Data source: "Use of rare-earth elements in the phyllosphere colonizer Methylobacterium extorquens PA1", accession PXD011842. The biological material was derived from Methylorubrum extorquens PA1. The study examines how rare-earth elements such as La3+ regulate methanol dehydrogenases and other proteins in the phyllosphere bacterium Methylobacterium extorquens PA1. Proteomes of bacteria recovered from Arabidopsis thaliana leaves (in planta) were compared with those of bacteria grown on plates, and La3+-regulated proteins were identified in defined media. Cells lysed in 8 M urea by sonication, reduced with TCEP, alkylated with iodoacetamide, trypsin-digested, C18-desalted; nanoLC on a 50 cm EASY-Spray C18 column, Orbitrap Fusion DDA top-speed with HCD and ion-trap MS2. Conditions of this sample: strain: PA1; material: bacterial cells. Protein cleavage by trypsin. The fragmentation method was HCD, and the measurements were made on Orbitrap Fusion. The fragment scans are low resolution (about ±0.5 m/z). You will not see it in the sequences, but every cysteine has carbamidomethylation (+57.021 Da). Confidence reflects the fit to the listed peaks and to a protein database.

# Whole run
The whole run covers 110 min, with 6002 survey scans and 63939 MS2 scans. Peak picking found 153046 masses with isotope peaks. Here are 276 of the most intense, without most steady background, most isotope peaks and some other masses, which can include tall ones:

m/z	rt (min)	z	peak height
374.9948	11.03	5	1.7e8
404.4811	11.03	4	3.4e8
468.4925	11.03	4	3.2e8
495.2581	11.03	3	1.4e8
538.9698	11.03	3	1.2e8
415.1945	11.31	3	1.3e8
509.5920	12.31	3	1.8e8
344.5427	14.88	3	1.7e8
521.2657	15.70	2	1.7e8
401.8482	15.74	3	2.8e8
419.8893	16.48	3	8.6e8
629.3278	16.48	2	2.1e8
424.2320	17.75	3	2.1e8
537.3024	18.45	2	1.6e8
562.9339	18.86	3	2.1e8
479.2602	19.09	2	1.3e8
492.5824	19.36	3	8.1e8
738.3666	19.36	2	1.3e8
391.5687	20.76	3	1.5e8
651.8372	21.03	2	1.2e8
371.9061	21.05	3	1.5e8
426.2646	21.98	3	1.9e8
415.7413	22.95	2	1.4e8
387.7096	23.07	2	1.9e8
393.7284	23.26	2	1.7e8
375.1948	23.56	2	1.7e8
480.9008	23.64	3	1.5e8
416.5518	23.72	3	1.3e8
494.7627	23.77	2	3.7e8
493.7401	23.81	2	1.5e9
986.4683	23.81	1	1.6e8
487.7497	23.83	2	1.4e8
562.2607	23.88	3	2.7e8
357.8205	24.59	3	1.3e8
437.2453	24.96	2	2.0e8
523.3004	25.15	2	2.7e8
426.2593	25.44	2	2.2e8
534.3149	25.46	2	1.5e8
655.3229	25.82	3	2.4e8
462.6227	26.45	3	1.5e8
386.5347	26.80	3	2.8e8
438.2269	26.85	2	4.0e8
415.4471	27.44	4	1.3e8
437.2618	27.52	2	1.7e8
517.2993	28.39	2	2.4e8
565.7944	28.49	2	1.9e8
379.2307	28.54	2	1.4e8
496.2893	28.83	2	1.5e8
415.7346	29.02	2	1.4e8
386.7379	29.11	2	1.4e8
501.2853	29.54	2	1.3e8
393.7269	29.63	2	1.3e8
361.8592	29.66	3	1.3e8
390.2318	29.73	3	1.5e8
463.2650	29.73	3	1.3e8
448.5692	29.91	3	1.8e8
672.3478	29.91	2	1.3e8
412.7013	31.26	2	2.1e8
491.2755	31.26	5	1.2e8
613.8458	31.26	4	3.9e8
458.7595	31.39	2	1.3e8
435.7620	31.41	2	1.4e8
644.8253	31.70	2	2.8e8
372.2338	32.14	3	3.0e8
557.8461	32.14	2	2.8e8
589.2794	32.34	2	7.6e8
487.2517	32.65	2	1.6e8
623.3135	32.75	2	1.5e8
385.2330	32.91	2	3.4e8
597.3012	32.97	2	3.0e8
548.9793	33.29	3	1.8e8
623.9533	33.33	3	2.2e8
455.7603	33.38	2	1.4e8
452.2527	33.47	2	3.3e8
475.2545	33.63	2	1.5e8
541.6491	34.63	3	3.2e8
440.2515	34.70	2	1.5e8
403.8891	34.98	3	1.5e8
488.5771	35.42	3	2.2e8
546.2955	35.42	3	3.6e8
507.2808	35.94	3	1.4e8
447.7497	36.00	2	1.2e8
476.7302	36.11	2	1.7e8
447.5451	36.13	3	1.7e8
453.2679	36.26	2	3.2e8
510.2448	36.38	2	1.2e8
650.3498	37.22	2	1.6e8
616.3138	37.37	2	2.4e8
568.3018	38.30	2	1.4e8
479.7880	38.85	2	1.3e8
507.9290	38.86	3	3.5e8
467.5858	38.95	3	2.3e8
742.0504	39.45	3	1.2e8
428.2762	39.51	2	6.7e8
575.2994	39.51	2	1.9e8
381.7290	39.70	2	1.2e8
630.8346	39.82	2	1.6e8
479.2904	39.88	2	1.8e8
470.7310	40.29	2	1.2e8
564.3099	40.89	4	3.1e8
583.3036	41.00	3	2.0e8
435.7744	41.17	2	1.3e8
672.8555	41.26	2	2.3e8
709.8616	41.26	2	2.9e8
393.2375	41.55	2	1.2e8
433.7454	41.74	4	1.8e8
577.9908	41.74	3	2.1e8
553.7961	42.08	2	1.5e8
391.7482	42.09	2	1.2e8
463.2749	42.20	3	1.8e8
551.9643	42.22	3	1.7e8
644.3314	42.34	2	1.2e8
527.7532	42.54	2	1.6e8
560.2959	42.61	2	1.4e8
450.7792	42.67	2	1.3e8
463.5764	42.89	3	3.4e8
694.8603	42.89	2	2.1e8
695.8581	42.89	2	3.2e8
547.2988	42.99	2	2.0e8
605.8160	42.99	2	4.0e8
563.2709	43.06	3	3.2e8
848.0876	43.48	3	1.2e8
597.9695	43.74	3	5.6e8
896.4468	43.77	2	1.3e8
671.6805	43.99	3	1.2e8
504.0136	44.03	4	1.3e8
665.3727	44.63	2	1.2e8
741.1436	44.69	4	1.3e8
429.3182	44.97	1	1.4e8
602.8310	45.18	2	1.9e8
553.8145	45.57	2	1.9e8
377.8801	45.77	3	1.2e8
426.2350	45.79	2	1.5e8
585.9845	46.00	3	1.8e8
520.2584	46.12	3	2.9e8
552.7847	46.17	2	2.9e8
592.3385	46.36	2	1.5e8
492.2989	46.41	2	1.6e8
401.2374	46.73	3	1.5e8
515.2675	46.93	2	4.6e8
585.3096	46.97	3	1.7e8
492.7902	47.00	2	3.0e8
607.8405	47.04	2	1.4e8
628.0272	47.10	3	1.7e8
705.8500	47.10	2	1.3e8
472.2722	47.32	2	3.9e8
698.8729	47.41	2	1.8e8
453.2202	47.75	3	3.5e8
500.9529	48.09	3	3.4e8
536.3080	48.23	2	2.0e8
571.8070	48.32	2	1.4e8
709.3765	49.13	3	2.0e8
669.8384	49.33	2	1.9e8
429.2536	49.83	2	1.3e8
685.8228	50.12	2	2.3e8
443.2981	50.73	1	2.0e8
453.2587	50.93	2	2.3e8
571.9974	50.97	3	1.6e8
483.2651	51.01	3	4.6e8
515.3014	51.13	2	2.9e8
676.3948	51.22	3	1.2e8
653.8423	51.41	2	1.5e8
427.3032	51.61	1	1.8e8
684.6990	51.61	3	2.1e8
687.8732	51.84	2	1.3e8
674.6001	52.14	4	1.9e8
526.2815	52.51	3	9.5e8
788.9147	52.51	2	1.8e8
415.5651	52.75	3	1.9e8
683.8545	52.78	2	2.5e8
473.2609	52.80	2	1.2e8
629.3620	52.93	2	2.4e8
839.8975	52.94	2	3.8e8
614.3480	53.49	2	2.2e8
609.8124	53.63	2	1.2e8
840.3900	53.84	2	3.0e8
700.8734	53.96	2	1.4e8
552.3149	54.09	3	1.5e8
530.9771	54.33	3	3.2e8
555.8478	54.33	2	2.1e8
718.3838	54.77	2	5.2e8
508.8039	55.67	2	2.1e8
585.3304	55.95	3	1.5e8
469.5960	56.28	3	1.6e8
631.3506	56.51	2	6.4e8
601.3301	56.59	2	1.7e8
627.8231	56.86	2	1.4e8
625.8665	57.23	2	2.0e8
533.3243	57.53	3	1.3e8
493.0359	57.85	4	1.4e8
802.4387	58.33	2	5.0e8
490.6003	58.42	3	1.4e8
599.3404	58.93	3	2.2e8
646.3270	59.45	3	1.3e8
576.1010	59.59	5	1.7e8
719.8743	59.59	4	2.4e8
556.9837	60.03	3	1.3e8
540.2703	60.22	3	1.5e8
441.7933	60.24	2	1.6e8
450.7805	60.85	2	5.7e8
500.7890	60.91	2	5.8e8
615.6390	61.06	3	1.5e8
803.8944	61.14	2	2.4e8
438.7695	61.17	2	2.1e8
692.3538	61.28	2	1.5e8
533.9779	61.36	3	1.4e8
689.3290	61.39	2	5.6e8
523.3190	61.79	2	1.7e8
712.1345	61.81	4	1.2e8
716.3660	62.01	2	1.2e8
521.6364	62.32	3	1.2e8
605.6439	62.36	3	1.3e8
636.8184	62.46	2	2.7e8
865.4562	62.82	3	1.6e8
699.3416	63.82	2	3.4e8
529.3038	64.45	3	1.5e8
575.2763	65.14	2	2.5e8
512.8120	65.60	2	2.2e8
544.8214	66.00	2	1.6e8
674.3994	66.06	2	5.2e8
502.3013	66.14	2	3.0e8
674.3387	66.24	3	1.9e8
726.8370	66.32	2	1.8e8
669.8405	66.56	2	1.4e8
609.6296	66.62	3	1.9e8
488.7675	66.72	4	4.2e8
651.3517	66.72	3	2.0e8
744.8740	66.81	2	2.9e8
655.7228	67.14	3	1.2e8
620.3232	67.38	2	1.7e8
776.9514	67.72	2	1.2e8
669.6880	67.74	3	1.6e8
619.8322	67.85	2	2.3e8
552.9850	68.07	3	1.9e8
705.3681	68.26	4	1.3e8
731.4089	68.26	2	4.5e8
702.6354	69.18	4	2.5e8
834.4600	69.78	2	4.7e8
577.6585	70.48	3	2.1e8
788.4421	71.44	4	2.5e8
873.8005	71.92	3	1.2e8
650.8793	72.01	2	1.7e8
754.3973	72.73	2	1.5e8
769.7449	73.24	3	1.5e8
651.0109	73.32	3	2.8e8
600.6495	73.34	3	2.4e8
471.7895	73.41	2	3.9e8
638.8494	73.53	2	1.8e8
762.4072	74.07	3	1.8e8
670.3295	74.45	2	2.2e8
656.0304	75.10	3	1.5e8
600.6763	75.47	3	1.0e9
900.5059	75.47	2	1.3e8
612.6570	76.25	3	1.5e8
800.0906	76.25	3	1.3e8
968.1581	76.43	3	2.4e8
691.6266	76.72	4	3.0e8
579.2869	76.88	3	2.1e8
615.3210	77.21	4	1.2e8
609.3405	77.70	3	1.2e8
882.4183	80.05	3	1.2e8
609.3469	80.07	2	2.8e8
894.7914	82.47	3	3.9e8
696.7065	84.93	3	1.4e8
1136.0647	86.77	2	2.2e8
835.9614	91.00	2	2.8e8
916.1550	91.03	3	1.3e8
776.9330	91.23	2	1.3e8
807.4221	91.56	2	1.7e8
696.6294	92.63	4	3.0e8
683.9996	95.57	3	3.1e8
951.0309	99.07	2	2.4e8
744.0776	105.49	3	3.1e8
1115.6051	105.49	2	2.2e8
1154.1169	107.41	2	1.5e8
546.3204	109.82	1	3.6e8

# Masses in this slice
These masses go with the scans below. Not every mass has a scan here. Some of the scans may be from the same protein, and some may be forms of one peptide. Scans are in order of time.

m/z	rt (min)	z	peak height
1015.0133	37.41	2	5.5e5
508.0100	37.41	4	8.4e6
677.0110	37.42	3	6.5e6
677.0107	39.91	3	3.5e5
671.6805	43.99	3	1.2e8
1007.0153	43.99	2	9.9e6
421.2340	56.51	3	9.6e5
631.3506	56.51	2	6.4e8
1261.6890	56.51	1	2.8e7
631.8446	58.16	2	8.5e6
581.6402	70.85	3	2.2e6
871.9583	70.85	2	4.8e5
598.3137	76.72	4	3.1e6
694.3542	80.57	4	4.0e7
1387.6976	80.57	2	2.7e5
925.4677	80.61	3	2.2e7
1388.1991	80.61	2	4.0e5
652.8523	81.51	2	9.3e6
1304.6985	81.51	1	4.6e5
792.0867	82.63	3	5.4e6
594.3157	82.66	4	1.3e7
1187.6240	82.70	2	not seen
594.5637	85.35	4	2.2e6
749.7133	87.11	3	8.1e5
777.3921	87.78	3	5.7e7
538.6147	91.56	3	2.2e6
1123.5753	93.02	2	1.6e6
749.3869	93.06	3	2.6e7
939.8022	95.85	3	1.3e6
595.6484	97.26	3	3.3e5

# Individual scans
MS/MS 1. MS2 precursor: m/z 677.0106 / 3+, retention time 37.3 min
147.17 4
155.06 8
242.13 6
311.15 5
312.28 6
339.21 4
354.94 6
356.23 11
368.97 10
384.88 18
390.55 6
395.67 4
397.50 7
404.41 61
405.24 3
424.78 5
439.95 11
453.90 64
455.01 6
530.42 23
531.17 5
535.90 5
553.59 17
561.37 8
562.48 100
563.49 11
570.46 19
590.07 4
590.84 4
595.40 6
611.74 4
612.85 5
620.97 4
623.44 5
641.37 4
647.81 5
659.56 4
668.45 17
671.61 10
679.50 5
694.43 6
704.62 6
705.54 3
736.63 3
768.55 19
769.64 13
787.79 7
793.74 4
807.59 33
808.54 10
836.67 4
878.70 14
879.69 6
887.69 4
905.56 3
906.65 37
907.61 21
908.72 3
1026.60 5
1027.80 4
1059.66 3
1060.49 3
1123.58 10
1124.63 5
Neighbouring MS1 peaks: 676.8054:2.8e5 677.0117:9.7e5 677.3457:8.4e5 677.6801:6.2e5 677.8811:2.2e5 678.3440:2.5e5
Peptide: LHRSELAVPGSNPTFM[Oxidation]EK
How sure: 0.99
Source protein: CoA ester lyase (mclA, P71503, Methylorubrum extorquens)
Peak labels:
147.17 → y1
368.97 → b6^2+
384.88 → y6^2+
404.41 → b7^2+
453.90 → b8^2+ or b13^3+
531.17 → b10^2+
553.59 → y10-18^2+
562.48 → y10^2+
570.46 → y4
623.44 → b5
736.63 → b6
768.55 → y6
807.59 → b7
808.54 → b7 iso1
878.70 → a8
906.65 → b8
907.61 → b8 iso1
1026.60 → y9
1123.58 → y10
1124.63 → y10 iso1

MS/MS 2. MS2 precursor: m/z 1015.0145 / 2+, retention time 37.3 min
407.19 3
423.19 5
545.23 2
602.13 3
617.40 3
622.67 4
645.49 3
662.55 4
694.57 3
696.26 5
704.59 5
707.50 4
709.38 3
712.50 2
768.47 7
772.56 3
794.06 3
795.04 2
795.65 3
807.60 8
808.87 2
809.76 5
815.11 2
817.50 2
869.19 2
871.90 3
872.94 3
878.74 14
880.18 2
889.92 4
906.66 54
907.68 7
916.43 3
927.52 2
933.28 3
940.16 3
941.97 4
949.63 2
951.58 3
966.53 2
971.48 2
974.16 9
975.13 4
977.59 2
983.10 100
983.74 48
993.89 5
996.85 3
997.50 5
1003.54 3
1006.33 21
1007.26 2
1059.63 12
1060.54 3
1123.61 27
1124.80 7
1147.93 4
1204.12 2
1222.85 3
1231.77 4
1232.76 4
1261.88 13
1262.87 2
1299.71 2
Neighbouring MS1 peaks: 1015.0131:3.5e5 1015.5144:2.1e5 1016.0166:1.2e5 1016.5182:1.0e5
Same neutral mass as scan 1, in a different charge state and at about the same time. Shared peaks include scan 1's b7, b8, y6 and y10.
Peptide: LHRSELAVPGSNPTFM[Oxidation]EK
How sure: 0.99
Source protein: CoA ester lyase (mclA, P71503, Methylorubrum extorquens)
Peak labels:
768.47 → y6
807.60 → b7
878.74 → a8
906.66 → b8
907.68 → b8 iso1
951.58 → y8-18
1006.33 → precursor-18^2+
1123.61 → y10
1124.80 → y10 iso1
1261.88 → b12
1262.87 → b12 iso1

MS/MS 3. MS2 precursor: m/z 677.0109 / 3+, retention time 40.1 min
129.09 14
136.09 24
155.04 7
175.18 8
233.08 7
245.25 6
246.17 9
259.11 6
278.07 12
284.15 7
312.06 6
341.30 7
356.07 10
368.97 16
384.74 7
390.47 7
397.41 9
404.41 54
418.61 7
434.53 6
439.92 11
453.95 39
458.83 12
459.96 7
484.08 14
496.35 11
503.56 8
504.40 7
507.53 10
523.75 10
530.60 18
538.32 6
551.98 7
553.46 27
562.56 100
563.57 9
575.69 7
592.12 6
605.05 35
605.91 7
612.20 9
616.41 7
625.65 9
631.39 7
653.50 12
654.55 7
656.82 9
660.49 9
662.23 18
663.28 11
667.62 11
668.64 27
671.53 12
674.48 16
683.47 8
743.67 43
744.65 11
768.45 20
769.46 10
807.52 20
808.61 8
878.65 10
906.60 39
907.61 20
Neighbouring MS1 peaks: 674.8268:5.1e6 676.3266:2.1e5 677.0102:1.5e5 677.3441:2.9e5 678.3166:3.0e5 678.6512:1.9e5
The same precursor as scan 1, but 3 min later. Shared peaks include that scan's b6^2+, b7, b7^2+, b8, y6^2+ and y10^2+.
Peptide: LHRSELAVPGSNPTFM[Oxidation]EK
How sure: 0.90
Source protein: CoA ester lyase (mclA, P71503, Methylorubrum extorquens)
Peak labels:
129.09 → y1-18
259.11 → y2-17
368.97 → b6^2+
384.74 → y6^2+
404.41 → b7^2+
453.95 → b8^2+ or b13^3+
562.56 → y10^2+
612.20 → y11^2+
631.39 → b12^2+
768.45 → y6 or y14^2+
807.52 → b7
808.61 → b7 iso1
906.60 → b8
907.61 → b8 iso1

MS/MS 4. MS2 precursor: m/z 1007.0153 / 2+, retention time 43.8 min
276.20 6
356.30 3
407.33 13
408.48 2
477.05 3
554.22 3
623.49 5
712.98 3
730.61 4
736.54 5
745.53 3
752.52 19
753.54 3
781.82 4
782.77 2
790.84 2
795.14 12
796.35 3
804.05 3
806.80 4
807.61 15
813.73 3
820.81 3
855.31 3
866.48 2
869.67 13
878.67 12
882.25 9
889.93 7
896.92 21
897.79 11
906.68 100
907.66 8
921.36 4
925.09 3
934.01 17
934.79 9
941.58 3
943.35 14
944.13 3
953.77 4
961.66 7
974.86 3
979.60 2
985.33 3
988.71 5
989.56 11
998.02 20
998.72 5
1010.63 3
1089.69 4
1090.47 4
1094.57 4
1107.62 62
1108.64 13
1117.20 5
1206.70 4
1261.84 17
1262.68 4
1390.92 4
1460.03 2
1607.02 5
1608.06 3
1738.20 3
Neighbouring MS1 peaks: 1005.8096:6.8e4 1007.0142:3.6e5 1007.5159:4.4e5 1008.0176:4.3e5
Against scan 1, this peptide measures about 15.99 Da lighter. Shared peaks include that scan's b5, b6, b7 and b8. Shifted by that mass: scan 1's y6 to 752.52, y9 to 1010.63, y10 to 1107.62.
Peptide: LHRSELAVPGSNPTFMEK
How sure: 0.99
Source protein: CoA ester lyase (mclA, P71503, Methylorubrum extorquens)
Peak labels:
276.20 → y2
407.33 → y3 or b3
623.49 → b5
736.54 → b6
752.52 → y6
753.54 → y6 iso1
795.14 → y15-18^2+ or b15-18^2+
807.61 → b7
866.48 → y7
869.67 → b16^2+
878.67 → a8
882.25 → y16^2+
906.68 → b8
907.66 → b8 iso1
934.01 → b17^2+
998.02 → precursor-18^2+
1010.63 → y9
1089.69 → y10-18
1107.62 → y10
1108.64 → y10 iso1
1206.70 → y11
1261.84 → b12
1262.68 → b12 iso1
1390.92 → y13
1460.03 → b14

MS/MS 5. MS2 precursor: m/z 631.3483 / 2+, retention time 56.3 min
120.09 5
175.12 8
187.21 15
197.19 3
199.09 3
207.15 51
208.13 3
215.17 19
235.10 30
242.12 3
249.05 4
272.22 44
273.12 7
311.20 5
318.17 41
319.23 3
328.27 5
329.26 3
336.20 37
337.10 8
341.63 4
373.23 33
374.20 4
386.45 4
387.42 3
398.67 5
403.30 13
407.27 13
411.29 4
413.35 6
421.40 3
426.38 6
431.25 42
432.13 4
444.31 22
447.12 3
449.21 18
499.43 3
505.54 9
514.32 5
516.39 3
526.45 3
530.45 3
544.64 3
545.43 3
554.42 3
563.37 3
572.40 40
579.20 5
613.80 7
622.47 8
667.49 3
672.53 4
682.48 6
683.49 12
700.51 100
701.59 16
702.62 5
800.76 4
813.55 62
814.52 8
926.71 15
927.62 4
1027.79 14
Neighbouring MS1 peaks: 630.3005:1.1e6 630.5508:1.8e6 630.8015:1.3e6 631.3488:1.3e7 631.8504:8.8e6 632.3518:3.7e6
Peptide: SFTLIQQATPR
How sure: 0.99
Source protein: CoA ester lyase (mclA, P71503, Methylorubrum extorquens)
Peak labels:
120.09 → imm F
175.12 → y1
207.15 → a2
235.10 → b2
272.22 → y2
318.17 → b3-18
336.20 → b3
373.23 → y3
374.20 → y3 iso1
407.27 → y7^2+
426.38 → y4-18
431.25 → b4-18
432.13 → b4-18 iso1
444.31 → y4
449.21 → b4
505.54 → y9-18^2+
514.32 → y9^2+
554.42 → y5-18
572.40 → y5
622.47 → precursor-18^2+
672.53 → b6-18
682.48 → y6-18
700.51 → y6
701.59 → y6 iso1
813.55 → y7
814.52 → y7 iso1
926.71 → y8
927.62 → y8 iso1
1027.79 → y9

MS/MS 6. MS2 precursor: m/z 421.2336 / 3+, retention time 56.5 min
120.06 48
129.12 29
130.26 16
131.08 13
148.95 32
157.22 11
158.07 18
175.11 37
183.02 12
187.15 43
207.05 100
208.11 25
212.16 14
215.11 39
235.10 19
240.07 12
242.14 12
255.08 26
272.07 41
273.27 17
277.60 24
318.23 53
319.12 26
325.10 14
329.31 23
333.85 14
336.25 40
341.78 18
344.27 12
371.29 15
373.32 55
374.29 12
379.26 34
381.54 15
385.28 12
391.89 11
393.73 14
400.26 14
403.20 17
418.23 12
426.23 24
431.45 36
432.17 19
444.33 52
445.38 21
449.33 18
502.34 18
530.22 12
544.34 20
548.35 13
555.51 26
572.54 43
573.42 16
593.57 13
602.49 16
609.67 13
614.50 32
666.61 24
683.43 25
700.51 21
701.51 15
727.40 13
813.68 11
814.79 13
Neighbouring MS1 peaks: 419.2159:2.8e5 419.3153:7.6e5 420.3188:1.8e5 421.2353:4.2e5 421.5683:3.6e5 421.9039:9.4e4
Same neutral mass as scan 5, in a different charge state and at about the same time. Recurring here: scan 5's b4, y1, y2, y3, y4, y5, y6 and y7.
Peptide: SFTLIQQATPR
How sure: 0.99
Source protein: CoA ester lyase (mclA, P71503, Methylorubrum extorquens)
Peak labels:
120.06 → imm F
157.22 → y1-18
175.11 → y1
187.15 → y3^2+
207.05 → a2
235.10 → b2
272.07 → y2
318.23 → b3-18
336.25 → b3
373.32 → y3
374.29 → y3 iso1
444.33 → y4
449.33 → b4
544.34 → b10^2+ or b5-18
572.54 → y5
573.42 → y5 iso1
700.51 → y6
813.68 → y7

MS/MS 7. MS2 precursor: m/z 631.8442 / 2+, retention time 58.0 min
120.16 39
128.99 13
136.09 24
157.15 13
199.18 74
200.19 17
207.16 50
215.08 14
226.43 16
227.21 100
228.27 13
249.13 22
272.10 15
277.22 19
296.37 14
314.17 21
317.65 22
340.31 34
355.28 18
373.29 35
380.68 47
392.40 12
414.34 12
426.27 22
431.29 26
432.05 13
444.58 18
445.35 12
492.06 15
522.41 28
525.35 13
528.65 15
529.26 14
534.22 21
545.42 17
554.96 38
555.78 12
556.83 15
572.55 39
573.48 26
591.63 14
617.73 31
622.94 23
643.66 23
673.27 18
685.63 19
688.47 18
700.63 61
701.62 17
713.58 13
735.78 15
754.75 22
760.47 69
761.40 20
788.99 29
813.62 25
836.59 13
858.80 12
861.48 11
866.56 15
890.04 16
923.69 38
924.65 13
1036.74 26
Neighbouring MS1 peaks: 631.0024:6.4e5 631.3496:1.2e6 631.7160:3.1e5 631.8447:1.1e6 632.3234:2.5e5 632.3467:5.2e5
Peptide: SFTLIQQATPR with an M+1 precursor
How sure: 0.50
Other candidates: LLIYPEQMQK (prob. 0.05)
Source protein: CoA ester lyase (mclA, P71503, Methylorubrum extorquens), if the peptide is right
Peak labels for the first candidate:
120.16 → imm F
207.16 → a2
355.28 → y3-18
373.29 → y3
431.29 → b4-18
444.58 → y4
572.55 → y5
700.63 → y6
701.62 → y6 iso1
813.62 → y7

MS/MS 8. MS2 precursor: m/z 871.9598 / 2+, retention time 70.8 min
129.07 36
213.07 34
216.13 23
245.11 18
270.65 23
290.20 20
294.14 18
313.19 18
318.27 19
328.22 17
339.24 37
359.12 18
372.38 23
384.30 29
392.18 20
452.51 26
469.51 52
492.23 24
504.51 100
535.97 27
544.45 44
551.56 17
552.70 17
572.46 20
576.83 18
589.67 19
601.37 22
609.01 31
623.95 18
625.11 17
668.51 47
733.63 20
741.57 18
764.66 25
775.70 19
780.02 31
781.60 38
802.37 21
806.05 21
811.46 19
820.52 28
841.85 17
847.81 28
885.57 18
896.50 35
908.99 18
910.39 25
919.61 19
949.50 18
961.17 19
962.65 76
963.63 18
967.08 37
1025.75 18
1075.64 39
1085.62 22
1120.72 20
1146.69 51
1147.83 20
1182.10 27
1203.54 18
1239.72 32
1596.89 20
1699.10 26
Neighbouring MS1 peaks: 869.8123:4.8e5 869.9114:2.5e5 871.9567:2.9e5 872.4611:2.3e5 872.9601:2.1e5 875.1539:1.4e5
Peptide: KNIIQALN[Deamidated]DLDWGNK
How sure: 0.95
Source protein: CoA ester lyase (mclA, P71503, Methylorubrum extorquens)
Peak labels:
129.07 → y1-18
318.27 → y3
328.22 → a3
339.24 → b3-17
452.51 → b4-17
469.51 → b4
504.51 → y4
601.37 → y5-18
668.51 → b6
764.66 → b7-17
781.60 → b7
896.50 → b8
962.65 → y8
963.63 → y8 iso1
1075.64 → y9
1146.69 → y10
1147.83 → y10 iso1
1239.72 → b11
1596.89 → b14

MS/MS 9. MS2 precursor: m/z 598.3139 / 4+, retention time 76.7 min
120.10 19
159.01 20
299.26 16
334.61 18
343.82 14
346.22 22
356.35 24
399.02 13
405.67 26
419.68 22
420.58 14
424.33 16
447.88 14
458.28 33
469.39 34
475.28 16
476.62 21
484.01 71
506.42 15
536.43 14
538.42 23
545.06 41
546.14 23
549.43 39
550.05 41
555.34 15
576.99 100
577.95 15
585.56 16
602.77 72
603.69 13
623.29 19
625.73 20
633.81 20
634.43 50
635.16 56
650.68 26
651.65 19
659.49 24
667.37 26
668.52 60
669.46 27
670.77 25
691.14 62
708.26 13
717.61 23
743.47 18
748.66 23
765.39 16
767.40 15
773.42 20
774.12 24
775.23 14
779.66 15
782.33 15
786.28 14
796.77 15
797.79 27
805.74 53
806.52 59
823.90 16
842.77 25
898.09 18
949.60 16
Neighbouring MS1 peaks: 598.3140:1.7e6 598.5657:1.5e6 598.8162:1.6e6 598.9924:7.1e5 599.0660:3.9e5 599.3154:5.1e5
Peptide: KNIIQALNDLDWGNKTM[Oxidation]MIR
How sure: 0.55
Other candidates: KNIIQALNDLDWGNKTMM[Oxidation]IR (prob. 0.45)
Source protein: CoA ester lyase (mclA, P71503, Methylorubrum extorquens)
Peak labels for the first candidate:
159.01 → imm W
299.26 → b5^2+
356.35 → b3
469.39 → b4
484.01 → y8^2+
576.99 → y9^2+
634.43 → y10^2+
667.37 → y5
668.52 → b6
669.46 → b6 iso1
691.14 → y11^2+
748.66 → y12^2+
805.74 → y13^2+

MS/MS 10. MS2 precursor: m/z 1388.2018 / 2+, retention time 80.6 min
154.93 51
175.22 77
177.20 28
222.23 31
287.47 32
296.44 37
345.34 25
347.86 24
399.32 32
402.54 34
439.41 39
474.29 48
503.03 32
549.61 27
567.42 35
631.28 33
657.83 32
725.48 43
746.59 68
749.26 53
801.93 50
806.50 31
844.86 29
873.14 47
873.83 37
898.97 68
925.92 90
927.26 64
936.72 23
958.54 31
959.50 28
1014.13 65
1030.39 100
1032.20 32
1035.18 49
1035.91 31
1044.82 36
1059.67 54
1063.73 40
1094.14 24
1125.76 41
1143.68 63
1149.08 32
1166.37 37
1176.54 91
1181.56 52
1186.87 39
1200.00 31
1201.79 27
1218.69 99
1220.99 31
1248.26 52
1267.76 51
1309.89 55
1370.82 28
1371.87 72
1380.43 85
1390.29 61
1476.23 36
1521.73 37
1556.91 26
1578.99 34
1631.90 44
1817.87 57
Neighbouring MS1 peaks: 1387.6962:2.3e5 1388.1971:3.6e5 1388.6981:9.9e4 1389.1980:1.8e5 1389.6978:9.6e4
Peptide: SAASKADVIFLDLEDAVAPDDKEQAR with an M+1 precursor
How sure: 0.60
Source protein: CoA ester lyase (mclA, P71503, Methylorubrum extorquens), if the peptide is right
Peak labels:
175.22 → y1
631.28 → b7 or y5
746.59 → y6
958.54 → y8
1201.79 → b12-17
1218.69 → b12
1556.91 → y14

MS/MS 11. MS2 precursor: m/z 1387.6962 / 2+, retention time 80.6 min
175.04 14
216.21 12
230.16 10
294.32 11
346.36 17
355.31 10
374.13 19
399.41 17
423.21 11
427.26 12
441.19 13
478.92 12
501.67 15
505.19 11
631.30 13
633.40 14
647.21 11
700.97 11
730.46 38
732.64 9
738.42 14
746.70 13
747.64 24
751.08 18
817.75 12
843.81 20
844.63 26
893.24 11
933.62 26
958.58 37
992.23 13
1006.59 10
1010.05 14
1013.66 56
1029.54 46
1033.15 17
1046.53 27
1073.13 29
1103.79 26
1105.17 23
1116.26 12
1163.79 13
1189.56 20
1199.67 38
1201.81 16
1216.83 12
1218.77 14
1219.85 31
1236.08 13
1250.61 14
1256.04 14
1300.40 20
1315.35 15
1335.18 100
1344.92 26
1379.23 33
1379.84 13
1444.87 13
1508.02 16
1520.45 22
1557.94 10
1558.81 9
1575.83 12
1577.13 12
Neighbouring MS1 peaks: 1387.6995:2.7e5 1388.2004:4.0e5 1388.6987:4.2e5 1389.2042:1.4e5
Peptide: SAASKADVIFLDLEDAVAPDDKEQAR
How sure: 0.99
Source protein: CoA ester lyase (mclA, P71503, Methylorubrum extorquens)
Peak labels:
230.16 → b3
427.26 → b5-18
631.30 → b7 or y5
730.46 → b8
893.24 → y16^2+
958.58 → y8
1029.54 → y9
1103.79 → b11
1199.67 → y11
1218.77 → b12
1335.18 → y25-18^2+
1557.94 → b15-18
1575.83 → b15

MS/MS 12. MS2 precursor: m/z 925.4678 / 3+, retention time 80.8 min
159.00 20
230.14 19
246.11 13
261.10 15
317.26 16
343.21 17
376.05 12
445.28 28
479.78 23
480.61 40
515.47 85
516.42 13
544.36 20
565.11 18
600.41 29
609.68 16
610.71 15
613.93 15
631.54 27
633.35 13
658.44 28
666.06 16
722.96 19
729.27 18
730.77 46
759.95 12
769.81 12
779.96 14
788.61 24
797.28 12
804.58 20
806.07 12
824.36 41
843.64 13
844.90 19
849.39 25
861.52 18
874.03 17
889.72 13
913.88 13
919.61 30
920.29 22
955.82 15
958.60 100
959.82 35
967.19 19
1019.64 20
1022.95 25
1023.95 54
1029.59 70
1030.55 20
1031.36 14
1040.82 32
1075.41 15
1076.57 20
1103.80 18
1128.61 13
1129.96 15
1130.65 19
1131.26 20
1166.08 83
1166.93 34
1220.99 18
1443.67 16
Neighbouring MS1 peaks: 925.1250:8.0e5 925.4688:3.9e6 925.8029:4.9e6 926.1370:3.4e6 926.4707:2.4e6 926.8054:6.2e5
Same neutral mass as scan 11, in a different charge state and at about the same time. Shared peaks include scan 11's b3, b11, y8 and y9.
Peptide: SAASKADVIFLDLEDAVAPDDKEQAR
How sure: 0.99
Source protein: CoA ester lyase (mclA, P71503, Methylorubrum extorquens)
Peak labels:
230.14 → b3
246.11 → y2
317.26 → b4
445.28 → b5
515.47 → y9^2+
565.11 → y10^2+
600.41 → y11^2+
631.54 → y5 or b7
730.77 → b14^2+ or b8
788.61 → b15^2+
824.36 → b16^2+
843.64 → b9
849.39 → y23^3+
861.52 → y7
919.61 → precursor-18^3+
958.60 → y8
1022.95 → y18^2+
1029.59 → y9
1030.55 → y9 iso1
1103.80 → b11
1128.61 → y10
1443.67 → y13

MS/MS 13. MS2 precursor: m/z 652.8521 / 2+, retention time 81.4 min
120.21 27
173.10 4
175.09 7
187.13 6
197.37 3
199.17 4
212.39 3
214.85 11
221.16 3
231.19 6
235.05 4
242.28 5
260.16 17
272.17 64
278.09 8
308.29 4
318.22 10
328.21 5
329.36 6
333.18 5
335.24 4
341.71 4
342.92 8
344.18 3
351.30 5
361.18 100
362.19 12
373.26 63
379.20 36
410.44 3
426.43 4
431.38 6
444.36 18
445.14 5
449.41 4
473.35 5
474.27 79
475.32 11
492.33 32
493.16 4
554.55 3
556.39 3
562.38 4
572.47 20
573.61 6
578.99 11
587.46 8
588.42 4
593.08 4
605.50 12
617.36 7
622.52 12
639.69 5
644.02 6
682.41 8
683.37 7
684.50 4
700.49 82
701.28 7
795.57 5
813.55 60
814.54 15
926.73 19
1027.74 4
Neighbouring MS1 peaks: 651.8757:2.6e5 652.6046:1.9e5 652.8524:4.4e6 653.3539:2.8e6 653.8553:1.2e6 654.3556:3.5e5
Relative to scan 5, the neutral mass is about 43.01 Da heavier. Shared peaks include scan 5's y2, y3, y4, y5, y6, y7, y8 and y9. Shifted by that mass: that scan's b3 to 379.20, b4 to 492.33.
Peptide: [Carbamyl]-SFTLIQQATPR
How sure: 0.90
Source protein: CoA ester lyase (mclA, P71503, Methylorubrum extorquens)
Peak labels:
120.21 → imm F
175.09 → y1
260.16 → b2-18
272.17 → y2
361.18 → b3-18
362.19 → b3-18 iso1
373.26 → y3
379.20 → b3
444.36 → y4
474.27 → b4-18
475.32 → b4-18 iso1
492.33 → b4
493.16 → b4 iso1
572.47 → y5
573.61 → y5 iso1
578.99 → y10-18^2+
587.46 → b5-18
588.42 → b5-18 iso1
605.50 → b5
644.02 → precursor-18^2+
682.41 → y6-18
700.49 → y6
795.57 → y7-18
813.55 → y7
814.54 → y7 iso1
926.73 → y8
1027.74 → y9

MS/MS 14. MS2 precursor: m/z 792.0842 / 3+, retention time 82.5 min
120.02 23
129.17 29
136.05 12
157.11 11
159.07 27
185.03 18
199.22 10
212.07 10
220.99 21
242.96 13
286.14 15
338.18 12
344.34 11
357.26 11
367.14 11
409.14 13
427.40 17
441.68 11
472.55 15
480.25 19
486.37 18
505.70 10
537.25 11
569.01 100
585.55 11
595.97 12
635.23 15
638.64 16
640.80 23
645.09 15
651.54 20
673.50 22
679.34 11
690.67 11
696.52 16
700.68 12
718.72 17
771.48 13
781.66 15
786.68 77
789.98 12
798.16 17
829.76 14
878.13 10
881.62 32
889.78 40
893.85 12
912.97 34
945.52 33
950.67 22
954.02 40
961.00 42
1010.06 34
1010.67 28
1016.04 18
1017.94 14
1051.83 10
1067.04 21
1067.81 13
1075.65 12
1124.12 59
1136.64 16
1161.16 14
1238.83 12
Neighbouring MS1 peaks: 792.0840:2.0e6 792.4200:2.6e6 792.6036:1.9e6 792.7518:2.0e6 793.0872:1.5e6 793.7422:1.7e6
Peptide: KNIIQALNDLDWGNKTMMIR
How sure: 0.99
Source protein: CoA ester lyase (mclA, P71503, Methylorubrum extorquens)
Peak labels:
159.07 → imm W
569.01 → y9^2+
651.54 → y5
781.66 → b7
889.78 → y15^2+
893.85 → y7
912.97 → b16^2+
950.67 → y8
1010.06 → y17^2+
1010.67 → b9
1067.04 → y18^2+
1136.64 → y9
1238.83 → b11

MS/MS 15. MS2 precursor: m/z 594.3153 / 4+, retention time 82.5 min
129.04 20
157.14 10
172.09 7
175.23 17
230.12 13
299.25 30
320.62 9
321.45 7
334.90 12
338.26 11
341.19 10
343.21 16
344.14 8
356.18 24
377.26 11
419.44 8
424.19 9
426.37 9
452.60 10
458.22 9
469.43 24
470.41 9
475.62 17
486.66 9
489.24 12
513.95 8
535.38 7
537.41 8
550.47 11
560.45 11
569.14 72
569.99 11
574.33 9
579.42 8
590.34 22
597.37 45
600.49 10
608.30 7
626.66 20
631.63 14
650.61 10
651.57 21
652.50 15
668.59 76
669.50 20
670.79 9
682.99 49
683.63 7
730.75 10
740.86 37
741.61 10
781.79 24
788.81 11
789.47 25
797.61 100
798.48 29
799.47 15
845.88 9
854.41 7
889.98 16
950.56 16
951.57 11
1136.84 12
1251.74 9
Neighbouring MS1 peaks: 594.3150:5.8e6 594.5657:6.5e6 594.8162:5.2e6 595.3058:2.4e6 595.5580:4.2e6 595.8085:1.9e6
Same neutral mass as scan 14, in a different charge state and at about the same time. Shared peaks include scan 14's b7, y8, y9 and y9^2+.
Peptide: KNIIQALNDLDWGNKTMMIR
How sure: 0.99
Source protein: CoA ester lyase (mclA, P71503, Methylorubrum extorquens)
Peak labels:
157.14 → y1-18
175.23 → y1
299.25 → b5^2+
334.90 → b6^2+
338.26 → b3-18
356.18 → b3
419.44 → y3
469.43 → b4
470.41 → b4 iso1
550.47 → y4
569.14 → y9^2+
579.42 → b5-18
597.37 → b5
626.66 → y10^2+
651.57 → y5 or b6-17
668.59 → b6
669.50 → b6 iso1
682.99 → y11^2+
741.61 → b13^2+
781.79 → b7
797.61 → y13^2+
950.56 → y8
951.57 → y8 iso1
1136.84 → y9
1251.74 → y10

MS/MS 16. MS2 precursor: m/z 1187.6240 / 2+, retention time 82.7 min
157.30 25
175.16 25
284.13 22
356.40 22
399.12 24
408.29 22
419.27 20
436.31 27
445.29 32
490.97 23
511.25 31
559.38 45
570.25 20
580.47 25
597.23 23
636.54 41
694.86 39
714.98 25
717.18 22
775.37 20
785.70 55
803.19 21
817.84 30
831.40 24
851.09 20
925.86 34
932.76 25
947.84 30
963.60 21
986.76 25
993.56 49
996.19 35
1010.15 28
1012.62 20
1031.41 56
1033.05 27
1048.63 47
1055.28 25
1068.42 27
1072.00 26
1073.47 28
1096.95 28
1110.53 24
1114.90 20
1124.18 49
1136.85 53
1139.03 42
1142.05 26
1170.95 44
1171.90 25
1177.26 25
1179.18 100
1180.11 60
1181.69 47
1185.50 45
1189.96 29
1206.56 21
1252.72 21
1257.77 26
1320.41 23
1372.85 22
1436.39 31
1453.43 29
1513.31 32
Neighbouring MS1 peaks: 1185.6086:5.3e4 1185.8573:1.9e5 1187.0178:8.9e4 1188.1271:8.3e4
The same neutral mass as scan 15, at another charge and at about the same time. Shared peaks include scan 15's b3, b5, y1, y3 and y9.
Peptide: KNIIQALNDLDWGNKTMMIR
How sure: 0.90
Source protein: CoA ester lyase (mclA, P71503, Methylorubrum extorquens)
Peak labels:
175.16 → y1
356.40 → b3
419.27 → y3
580.47 → b5-17
597.23 → b5
993.56 → b9-17
1010.15 → y17^2+
1136.85 → y9

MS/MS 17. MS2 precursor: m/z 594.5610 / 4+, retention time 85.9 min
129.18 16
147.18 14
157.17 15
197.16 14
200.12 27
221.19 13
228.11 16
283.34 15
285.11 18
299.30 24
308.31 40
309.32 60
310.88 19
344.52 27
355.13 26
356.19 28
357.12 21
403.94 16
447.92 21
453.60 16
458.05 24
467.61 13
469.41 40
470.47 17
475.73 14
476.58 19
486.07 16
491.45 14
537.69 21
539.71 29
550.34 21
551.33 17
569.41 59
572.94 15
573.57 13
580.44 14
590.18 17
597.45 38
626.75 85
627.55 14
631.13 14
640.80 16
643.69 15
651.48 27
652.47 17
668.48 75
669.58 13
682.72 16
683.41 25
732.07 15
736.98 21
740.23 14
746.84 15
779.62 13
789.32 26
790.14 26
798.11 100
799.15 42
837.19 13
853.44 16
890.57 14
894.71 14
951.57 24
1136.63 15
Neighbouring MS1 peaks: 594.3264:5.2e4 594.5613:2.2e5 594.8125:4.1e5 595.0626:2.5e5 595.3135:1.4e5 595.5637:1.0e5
Against scan 15, this peptide measures about 0.98 Da heavier. Shared peaks include scan 15's b4, b5, b5^2+, b6, y4, y10^2+ and y11^2+.
Peptide: KNIIQALNDLDWGN[Deamidated]KTMMIR
How sure: 0.90
Source protein: CoA ester lyase (mclA, P71503, Methylorubrum extorquens)
Peak labels:
157.17 → y1-18
299.30 → b5^2+
447.92 → y7^2+
469.41 → b4
470.47 → b4 iso1
550.34 → y4
569.41 → y9^2+ or a5
580.44 → b5-17
590.18 → precursor-18^4+
597.45 → b5
626.75 → y10^2+
651.48 → y5 or b6-17
668.48 → b6
669.58 → b6 iso1
683.41 → y11^2+
779.62 → y6
798.11 → y13^2+
951.57 → y8

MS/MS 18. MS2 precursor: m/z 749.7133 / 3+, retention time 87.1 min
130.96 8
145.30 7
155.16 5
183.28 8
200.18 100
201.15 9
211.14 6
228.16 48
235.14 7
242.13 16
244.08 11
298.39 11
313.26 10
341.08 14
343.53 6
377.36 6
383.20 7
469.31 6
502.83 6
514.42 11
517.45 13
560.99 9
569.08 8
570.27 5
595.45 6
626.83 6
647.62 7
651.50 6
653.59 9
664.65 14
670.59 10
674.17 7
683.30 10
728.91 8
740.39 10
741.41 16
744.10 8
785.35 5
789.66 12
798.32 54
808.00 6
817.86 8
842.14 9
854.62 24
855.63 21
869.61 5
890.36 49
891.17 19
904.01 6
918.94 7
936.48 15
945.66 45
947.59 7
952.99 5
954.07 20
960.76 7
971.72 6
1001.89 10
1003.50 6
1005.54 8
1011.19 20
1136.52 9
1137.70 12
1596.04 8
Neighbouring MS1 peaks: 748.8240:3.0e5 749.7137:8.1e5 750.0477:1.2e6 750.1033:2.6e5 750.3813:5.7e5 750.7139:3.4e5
Relative to scan 17, the neutral mass is about 128.10 Da lighter. Shared peaks include scan 17's y10^2+, y11^2+ and y13^2+. Shifted by that mass: scan 17's b4 to 341.08 (b3 here), b5 to 469.31 (b4 here), y6 to 651.50 (y5 here).
Peptide: NIIQALNDLDWGN[Deamidated]KTMMIR
How sure: 0.75
Other candidates: NIIQALN[Deamidated]DLDWGNKTMMIR (prob. 0.15)
Source protein: CoA ester lyase (mclA, P71503, Methylorubrum extorquens)
Peak labels for the first candidate:
200.18 → a2
211.14 → b2-17
228.16 → b2
313.26 → a3
341.08 → b3
469.31 → b4
569.08 → y9^2+
626.83 → y10^2+
651.50 → y5
653.59 → b6
683.30 → y11^2+
744.10 → precursor-18^3+
798.32 → y13^2+
854.62 → y14^2+
890.36 → y15^2+
954.07 → y16^2+
971.72 → b17-18^2+
1137.70 → y9

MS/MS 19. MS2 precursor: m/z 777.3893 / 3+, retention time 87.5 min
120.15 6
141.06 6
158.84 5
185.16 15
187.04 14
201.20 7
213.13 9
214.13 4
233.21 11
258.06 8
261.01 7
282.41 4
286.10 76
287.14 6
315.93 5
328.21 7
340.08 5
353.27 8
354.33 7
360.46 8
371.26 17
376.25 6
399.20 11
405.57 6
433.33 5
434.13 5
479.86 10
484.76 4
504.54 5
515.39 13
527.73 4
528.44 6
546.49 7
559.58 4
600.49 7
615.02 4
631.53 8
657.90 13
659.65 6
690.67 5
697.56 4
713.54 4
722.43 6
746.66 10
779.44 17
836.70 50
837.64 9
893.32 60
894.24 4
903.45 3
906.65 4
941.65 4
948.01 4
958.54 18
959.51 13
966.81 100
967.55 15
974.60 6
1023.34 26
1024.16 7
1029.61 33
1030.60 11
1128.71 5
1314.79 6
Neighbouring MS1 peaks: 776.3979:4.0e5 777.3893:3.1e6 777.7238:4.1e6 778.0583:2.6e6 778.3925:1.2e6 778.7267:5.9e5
Compared with scan 11, the neutral mass is about 444.23 Da lighter. Recurring here: that scan's y8, y9 and y16^2+. Shifted by that mass: scan 11's b8 to 286.10 (b3 here).
Peptide: ADVIFLDLEDAVAPDDKEQAR
How sure: 0.99
Source protein: CoA ester lyase (mclA, P71503, Methylorubrum extorquens)
Peak labels:
120.15 → imm F
187.04 → b2
258.06 → a3
286.10 → b3
371.26 → a4 or y10-18^3+
399.20 → b4
479.86 → y8^2+
515.39 → y9^2+
528.44 → b5-18
546.49 → b5
600.49 → y11^2+
631.53 → y5
657.90 → y12^2+
722.43 → y13^2+
836.70 → y15^2+
893.32 → y16^2+
958.54 → y8
959.51 → y8 iso1
966.81 → y17^2+
1023.34 → y18^2+
1029.61 → y9
1030.60 → y9 iso1
1128.71 → y10
1314.79 → y12

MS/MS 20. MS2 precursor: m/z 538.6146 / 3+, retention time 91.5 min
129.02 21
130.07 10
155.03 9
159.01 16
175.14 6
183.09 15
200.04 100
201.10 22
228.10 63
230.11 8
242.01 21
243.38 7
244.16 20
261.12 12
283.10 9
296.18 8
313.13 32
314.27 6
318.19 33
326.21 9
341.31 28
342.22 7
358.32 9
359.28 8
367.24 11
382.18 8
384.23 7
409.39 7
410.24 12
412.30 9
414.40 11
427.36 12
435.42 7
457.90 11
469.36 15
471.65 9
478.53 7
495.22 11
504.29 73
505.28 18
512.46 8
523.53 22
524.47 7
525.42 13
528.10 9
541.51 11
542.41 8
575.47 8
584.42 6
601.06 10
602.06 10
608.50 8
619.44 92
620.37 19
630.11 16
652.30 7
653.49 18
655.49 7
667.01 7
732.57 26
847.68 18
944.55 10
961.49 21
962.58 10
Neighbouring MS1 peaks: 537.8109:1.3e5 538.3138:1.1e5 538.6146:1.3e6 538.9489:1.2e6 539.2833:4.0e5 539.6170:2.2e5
Peptide: NIIQALNDLDWGNK
How sure: 0.99
Source protein: CoA ester lyase (mclA, P71503, Methylorubrum extorquens)
Peak labels:
159.01 → imm W
200.04 → a2
228.10 → b2
261.12 → y2
313.13 → a3
318.19 → y3
341.31 → b3
384.23 → b7^2+
469.36 → b4
504.29 → y4
505.28 → y4 iso1
512.46 → a5
619.44 → y5
620.37 → y5 iso1
653.49 → b6
732.57 → y6
961.49 → y8
962.58 → y8 iso1

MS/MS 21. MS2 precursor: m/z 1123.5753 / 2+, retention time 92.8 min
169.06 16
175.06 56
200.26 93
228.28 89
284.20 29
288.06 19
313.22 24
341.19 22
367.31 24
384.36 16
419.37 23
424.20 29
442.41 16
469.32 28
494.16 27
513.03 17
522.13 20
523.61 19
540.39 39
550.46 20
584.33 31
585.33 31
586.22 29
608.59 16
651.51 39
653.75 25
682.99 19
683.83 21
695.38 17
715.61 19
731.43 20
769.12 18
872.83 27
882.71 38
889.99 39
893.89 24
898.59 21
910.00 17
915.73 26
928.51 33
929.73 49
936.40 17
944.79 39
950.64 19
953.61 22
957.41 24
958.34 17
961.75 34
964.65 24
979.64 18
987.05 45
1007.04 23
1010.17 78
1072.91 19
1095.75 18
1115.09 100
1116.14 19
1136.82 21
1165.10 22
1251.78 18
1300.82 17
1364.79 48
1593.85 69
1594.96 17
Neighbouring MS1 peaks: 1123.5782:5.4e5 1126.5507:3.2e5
Compared with scan 14, this peptide measures about 128.09 Da lighter. The peaks in common include scan 14's y5, y8, y9 and y17^2+. Shifted by that mass: scan 14's b9 to 882.71 (b8 here).
Peptide: NIIQALNDLDWGNKTMMIR
How sure: 0.99
Source protein: CoA ester lyase (mclA, P71503, Methylorubrum extorquens)
Peak labels:
175.06 → y1
200.26 → a2
228.28 → b2
288.06 → y2
313.22 → a3
341.19 → b3
419.37 → y3
469.32 → b4
540.39 → b5
550.46 → y4
651.51 → y5
682.99 → y11^2+
882.71 → b8
950.64 → y8
953.61 → y16^2+
1010.17 → y17^2+
1136.82 → y9
1251.78 → y10
1364.79 → y11
1593.85 → y13
1594.96 → y13 iso1

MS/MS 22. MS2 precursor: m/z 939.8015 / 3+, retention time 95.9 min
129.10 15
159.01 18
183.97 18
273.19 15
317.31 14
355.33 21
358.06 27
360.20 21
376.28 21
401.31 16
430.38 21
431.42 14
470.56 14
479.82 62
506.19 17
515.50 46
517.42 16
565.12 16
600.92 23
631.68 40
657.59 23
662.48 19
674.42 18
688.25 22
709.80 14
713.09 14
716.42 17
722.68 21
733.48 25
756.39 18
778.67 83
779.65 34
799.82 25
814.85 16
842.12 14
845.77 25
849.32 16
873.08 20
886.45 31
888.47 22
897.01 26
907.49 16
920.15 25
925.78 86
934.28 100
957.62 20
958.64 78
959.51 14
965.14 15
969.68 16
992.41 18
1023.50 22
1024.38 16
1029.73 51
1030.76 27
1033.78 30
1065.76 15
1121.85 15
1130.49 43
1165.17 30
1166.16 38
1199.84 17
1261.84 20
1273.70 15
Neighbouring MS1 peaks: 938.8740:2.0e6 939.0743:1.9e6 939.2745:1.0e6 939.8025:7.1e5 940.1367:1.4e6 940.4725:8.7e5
Against scan 12, this peptide measures about 43.00 Da heavier. Recurring here: that scan's y8, y9 and y9^2+. Moved by the same mass, divided by the ion's charge: that scan's b3 to 273.19, b4 to 360.20, b16^2+ to 845.77.
Peptide: [Carbamyl]-SAASKADVIFLDLEDAVAPDDKEQAR
How sure: 0.60
Source protein: CoA ester lyase (mclA, P71503, Methylorubrum extorquens), if the peptide is right
Peak labels:
273.19 → b3
360.20 → b4
479.82 → y8^2+
515.50 → y9^2+
517.42 → b10^2+
565.12 → y10^2+ or b11-18^2+
631.68 → y5
674.42 → b7
688.25 → b13^2+
722.68 → y13^2+
845.77 → b16^2+
873.08 → y24^3+
934.28 → precursor-18^3+
958.64 → y8
959.51 → y8 iso1
1023.50 → y18^2+
1029.73 → y9
1030.76 → y9 iso1
1033.78 → b10
1130.49 → y20^2+
1199.84 → y11
1261.84 → b12

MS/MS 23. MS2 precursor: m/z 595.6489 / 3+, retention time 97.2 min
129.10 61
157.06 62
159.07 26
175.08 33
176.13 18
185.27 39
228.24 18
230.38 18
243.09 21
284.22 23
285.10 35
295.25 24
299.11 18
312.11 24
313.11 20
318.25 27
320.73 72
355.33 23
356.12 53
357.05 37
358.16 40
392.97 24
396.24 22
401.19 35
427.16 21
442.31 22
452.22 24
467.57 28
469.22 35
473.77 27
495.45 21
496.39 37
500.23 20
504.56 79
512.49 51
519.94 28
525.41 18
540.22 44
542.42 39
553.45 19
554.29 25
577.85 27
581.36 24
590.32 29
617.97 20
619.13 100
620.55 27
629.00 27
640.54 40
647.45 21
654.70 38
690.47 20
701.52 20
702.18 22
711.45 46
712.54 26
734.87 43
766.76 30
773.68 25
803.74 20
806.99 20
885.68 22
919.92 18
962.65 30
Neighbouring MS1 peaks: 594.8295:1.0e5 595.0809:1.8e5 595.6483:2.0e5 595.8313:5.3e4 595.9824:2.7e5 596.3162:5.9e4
Peptide: unknown

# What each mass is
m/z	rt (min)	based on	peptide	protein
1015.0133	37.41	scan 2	LHRSELAVPGSNPTFM[Oxidation]EK	mclA
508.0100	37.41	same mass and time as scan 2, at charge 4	LHRSELAVPGSNPTFM[Oxidation]EK	mclA
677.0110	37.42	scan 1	LHRSELAVPGSNPTFM[Oxidation]EK	mclA
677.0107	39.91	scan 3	LHRSELAVPGSNPTFM[Oxidation]EK	mclA
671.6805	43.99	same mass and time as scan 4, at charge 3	LHRSELAVPGSNPTFMEK	mclA
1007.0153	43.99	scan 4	LHRSELAVPGSNPTFMEK	mclA
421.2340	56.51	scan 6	SFTLIQQATPR	mclA
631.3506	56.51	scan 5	SFTLIQQATPR	mclA
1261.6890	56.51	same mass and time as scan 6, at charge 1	SFTLIQQATPR	mclA
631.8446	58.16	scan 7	SFTLIQQATPR with an M+1 precursor (only a guess)	mclA, if the peptide is right
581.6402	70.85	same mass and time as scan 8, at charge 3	KNIIQALN[Deamidated]DLDWGNK	mclA
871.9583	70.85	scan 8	KNIIQALN[Deamidated]DLDWGNK	mclA
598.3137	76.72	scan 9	KNIIQALNDLDWGNKTM[Oxidation]MIR (site uncertain)	mclA
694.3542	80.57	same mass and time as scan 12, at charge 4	SAASKADVIFLDLEDAVAPDDKEQAR	mclA
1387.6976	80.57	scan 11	SAASKADVIFLDLEDAVAPDDKEQAR	mclA
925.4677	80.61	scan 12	SAASKADVIFLDLEDAVAPDDKEQAR	mclA
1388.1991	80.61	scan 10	SAASKADVIFLDLEDAVAPDDKEQAR with an M+1 precursor (uncertain)	mclA, if the peptide is right
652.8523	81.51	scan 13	[Carbamyl]-SFTLIQQATPR	mclA
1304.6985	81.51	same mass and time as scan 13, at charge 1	[Carbamyl]-SFTLIQQATPR	mclA
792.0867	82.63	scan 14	KNIIQALNDLDWGNKTMMIR	mclA
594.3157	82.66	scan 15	KNIIQALNDLDWGNKTMMIR	mclA
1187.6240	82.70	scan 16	KNIIQALNDLDWGNKTMMIR	mclA
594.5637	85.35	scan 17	KNIIQALNDLDWGN[Deamidated]KTMMIR	mclA
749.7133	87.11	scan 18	NIIQALNDLDWGN[Deamidated]KTMMIR (site uncertain)	mclA
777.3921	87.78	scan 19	ADVIFLDLEDAVAPDDKEQAR	mclA
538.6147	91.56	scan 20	NIIQALNDLDWGNK	mclA
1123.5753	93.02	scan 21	NIIQALNDLDWGNKTMMIR	mclA
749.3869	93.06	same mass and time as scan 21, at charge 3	NIIQALNDLDWGNKTMMIR	mclA
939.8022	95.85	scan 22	[Carbamyl]-SAASKADVIFLDLEDAVAPDDKEQAR (uncertain)	mclA, if the peptide is right
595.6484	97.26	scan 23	unassigned	-

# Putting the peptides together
- Scans 1, 2, 3, 4, 5, 6, 8, 9, 11, 12, 13, 14, 15, 16, 17, 18, 19, 20 and 21: 8 peptides of CoA ester lyase (mclA, P71503, Methylorubrum extorquens). These scans cover residues 2-76 of its 324 residues. Scans 7, 10 and 22 may belong here too.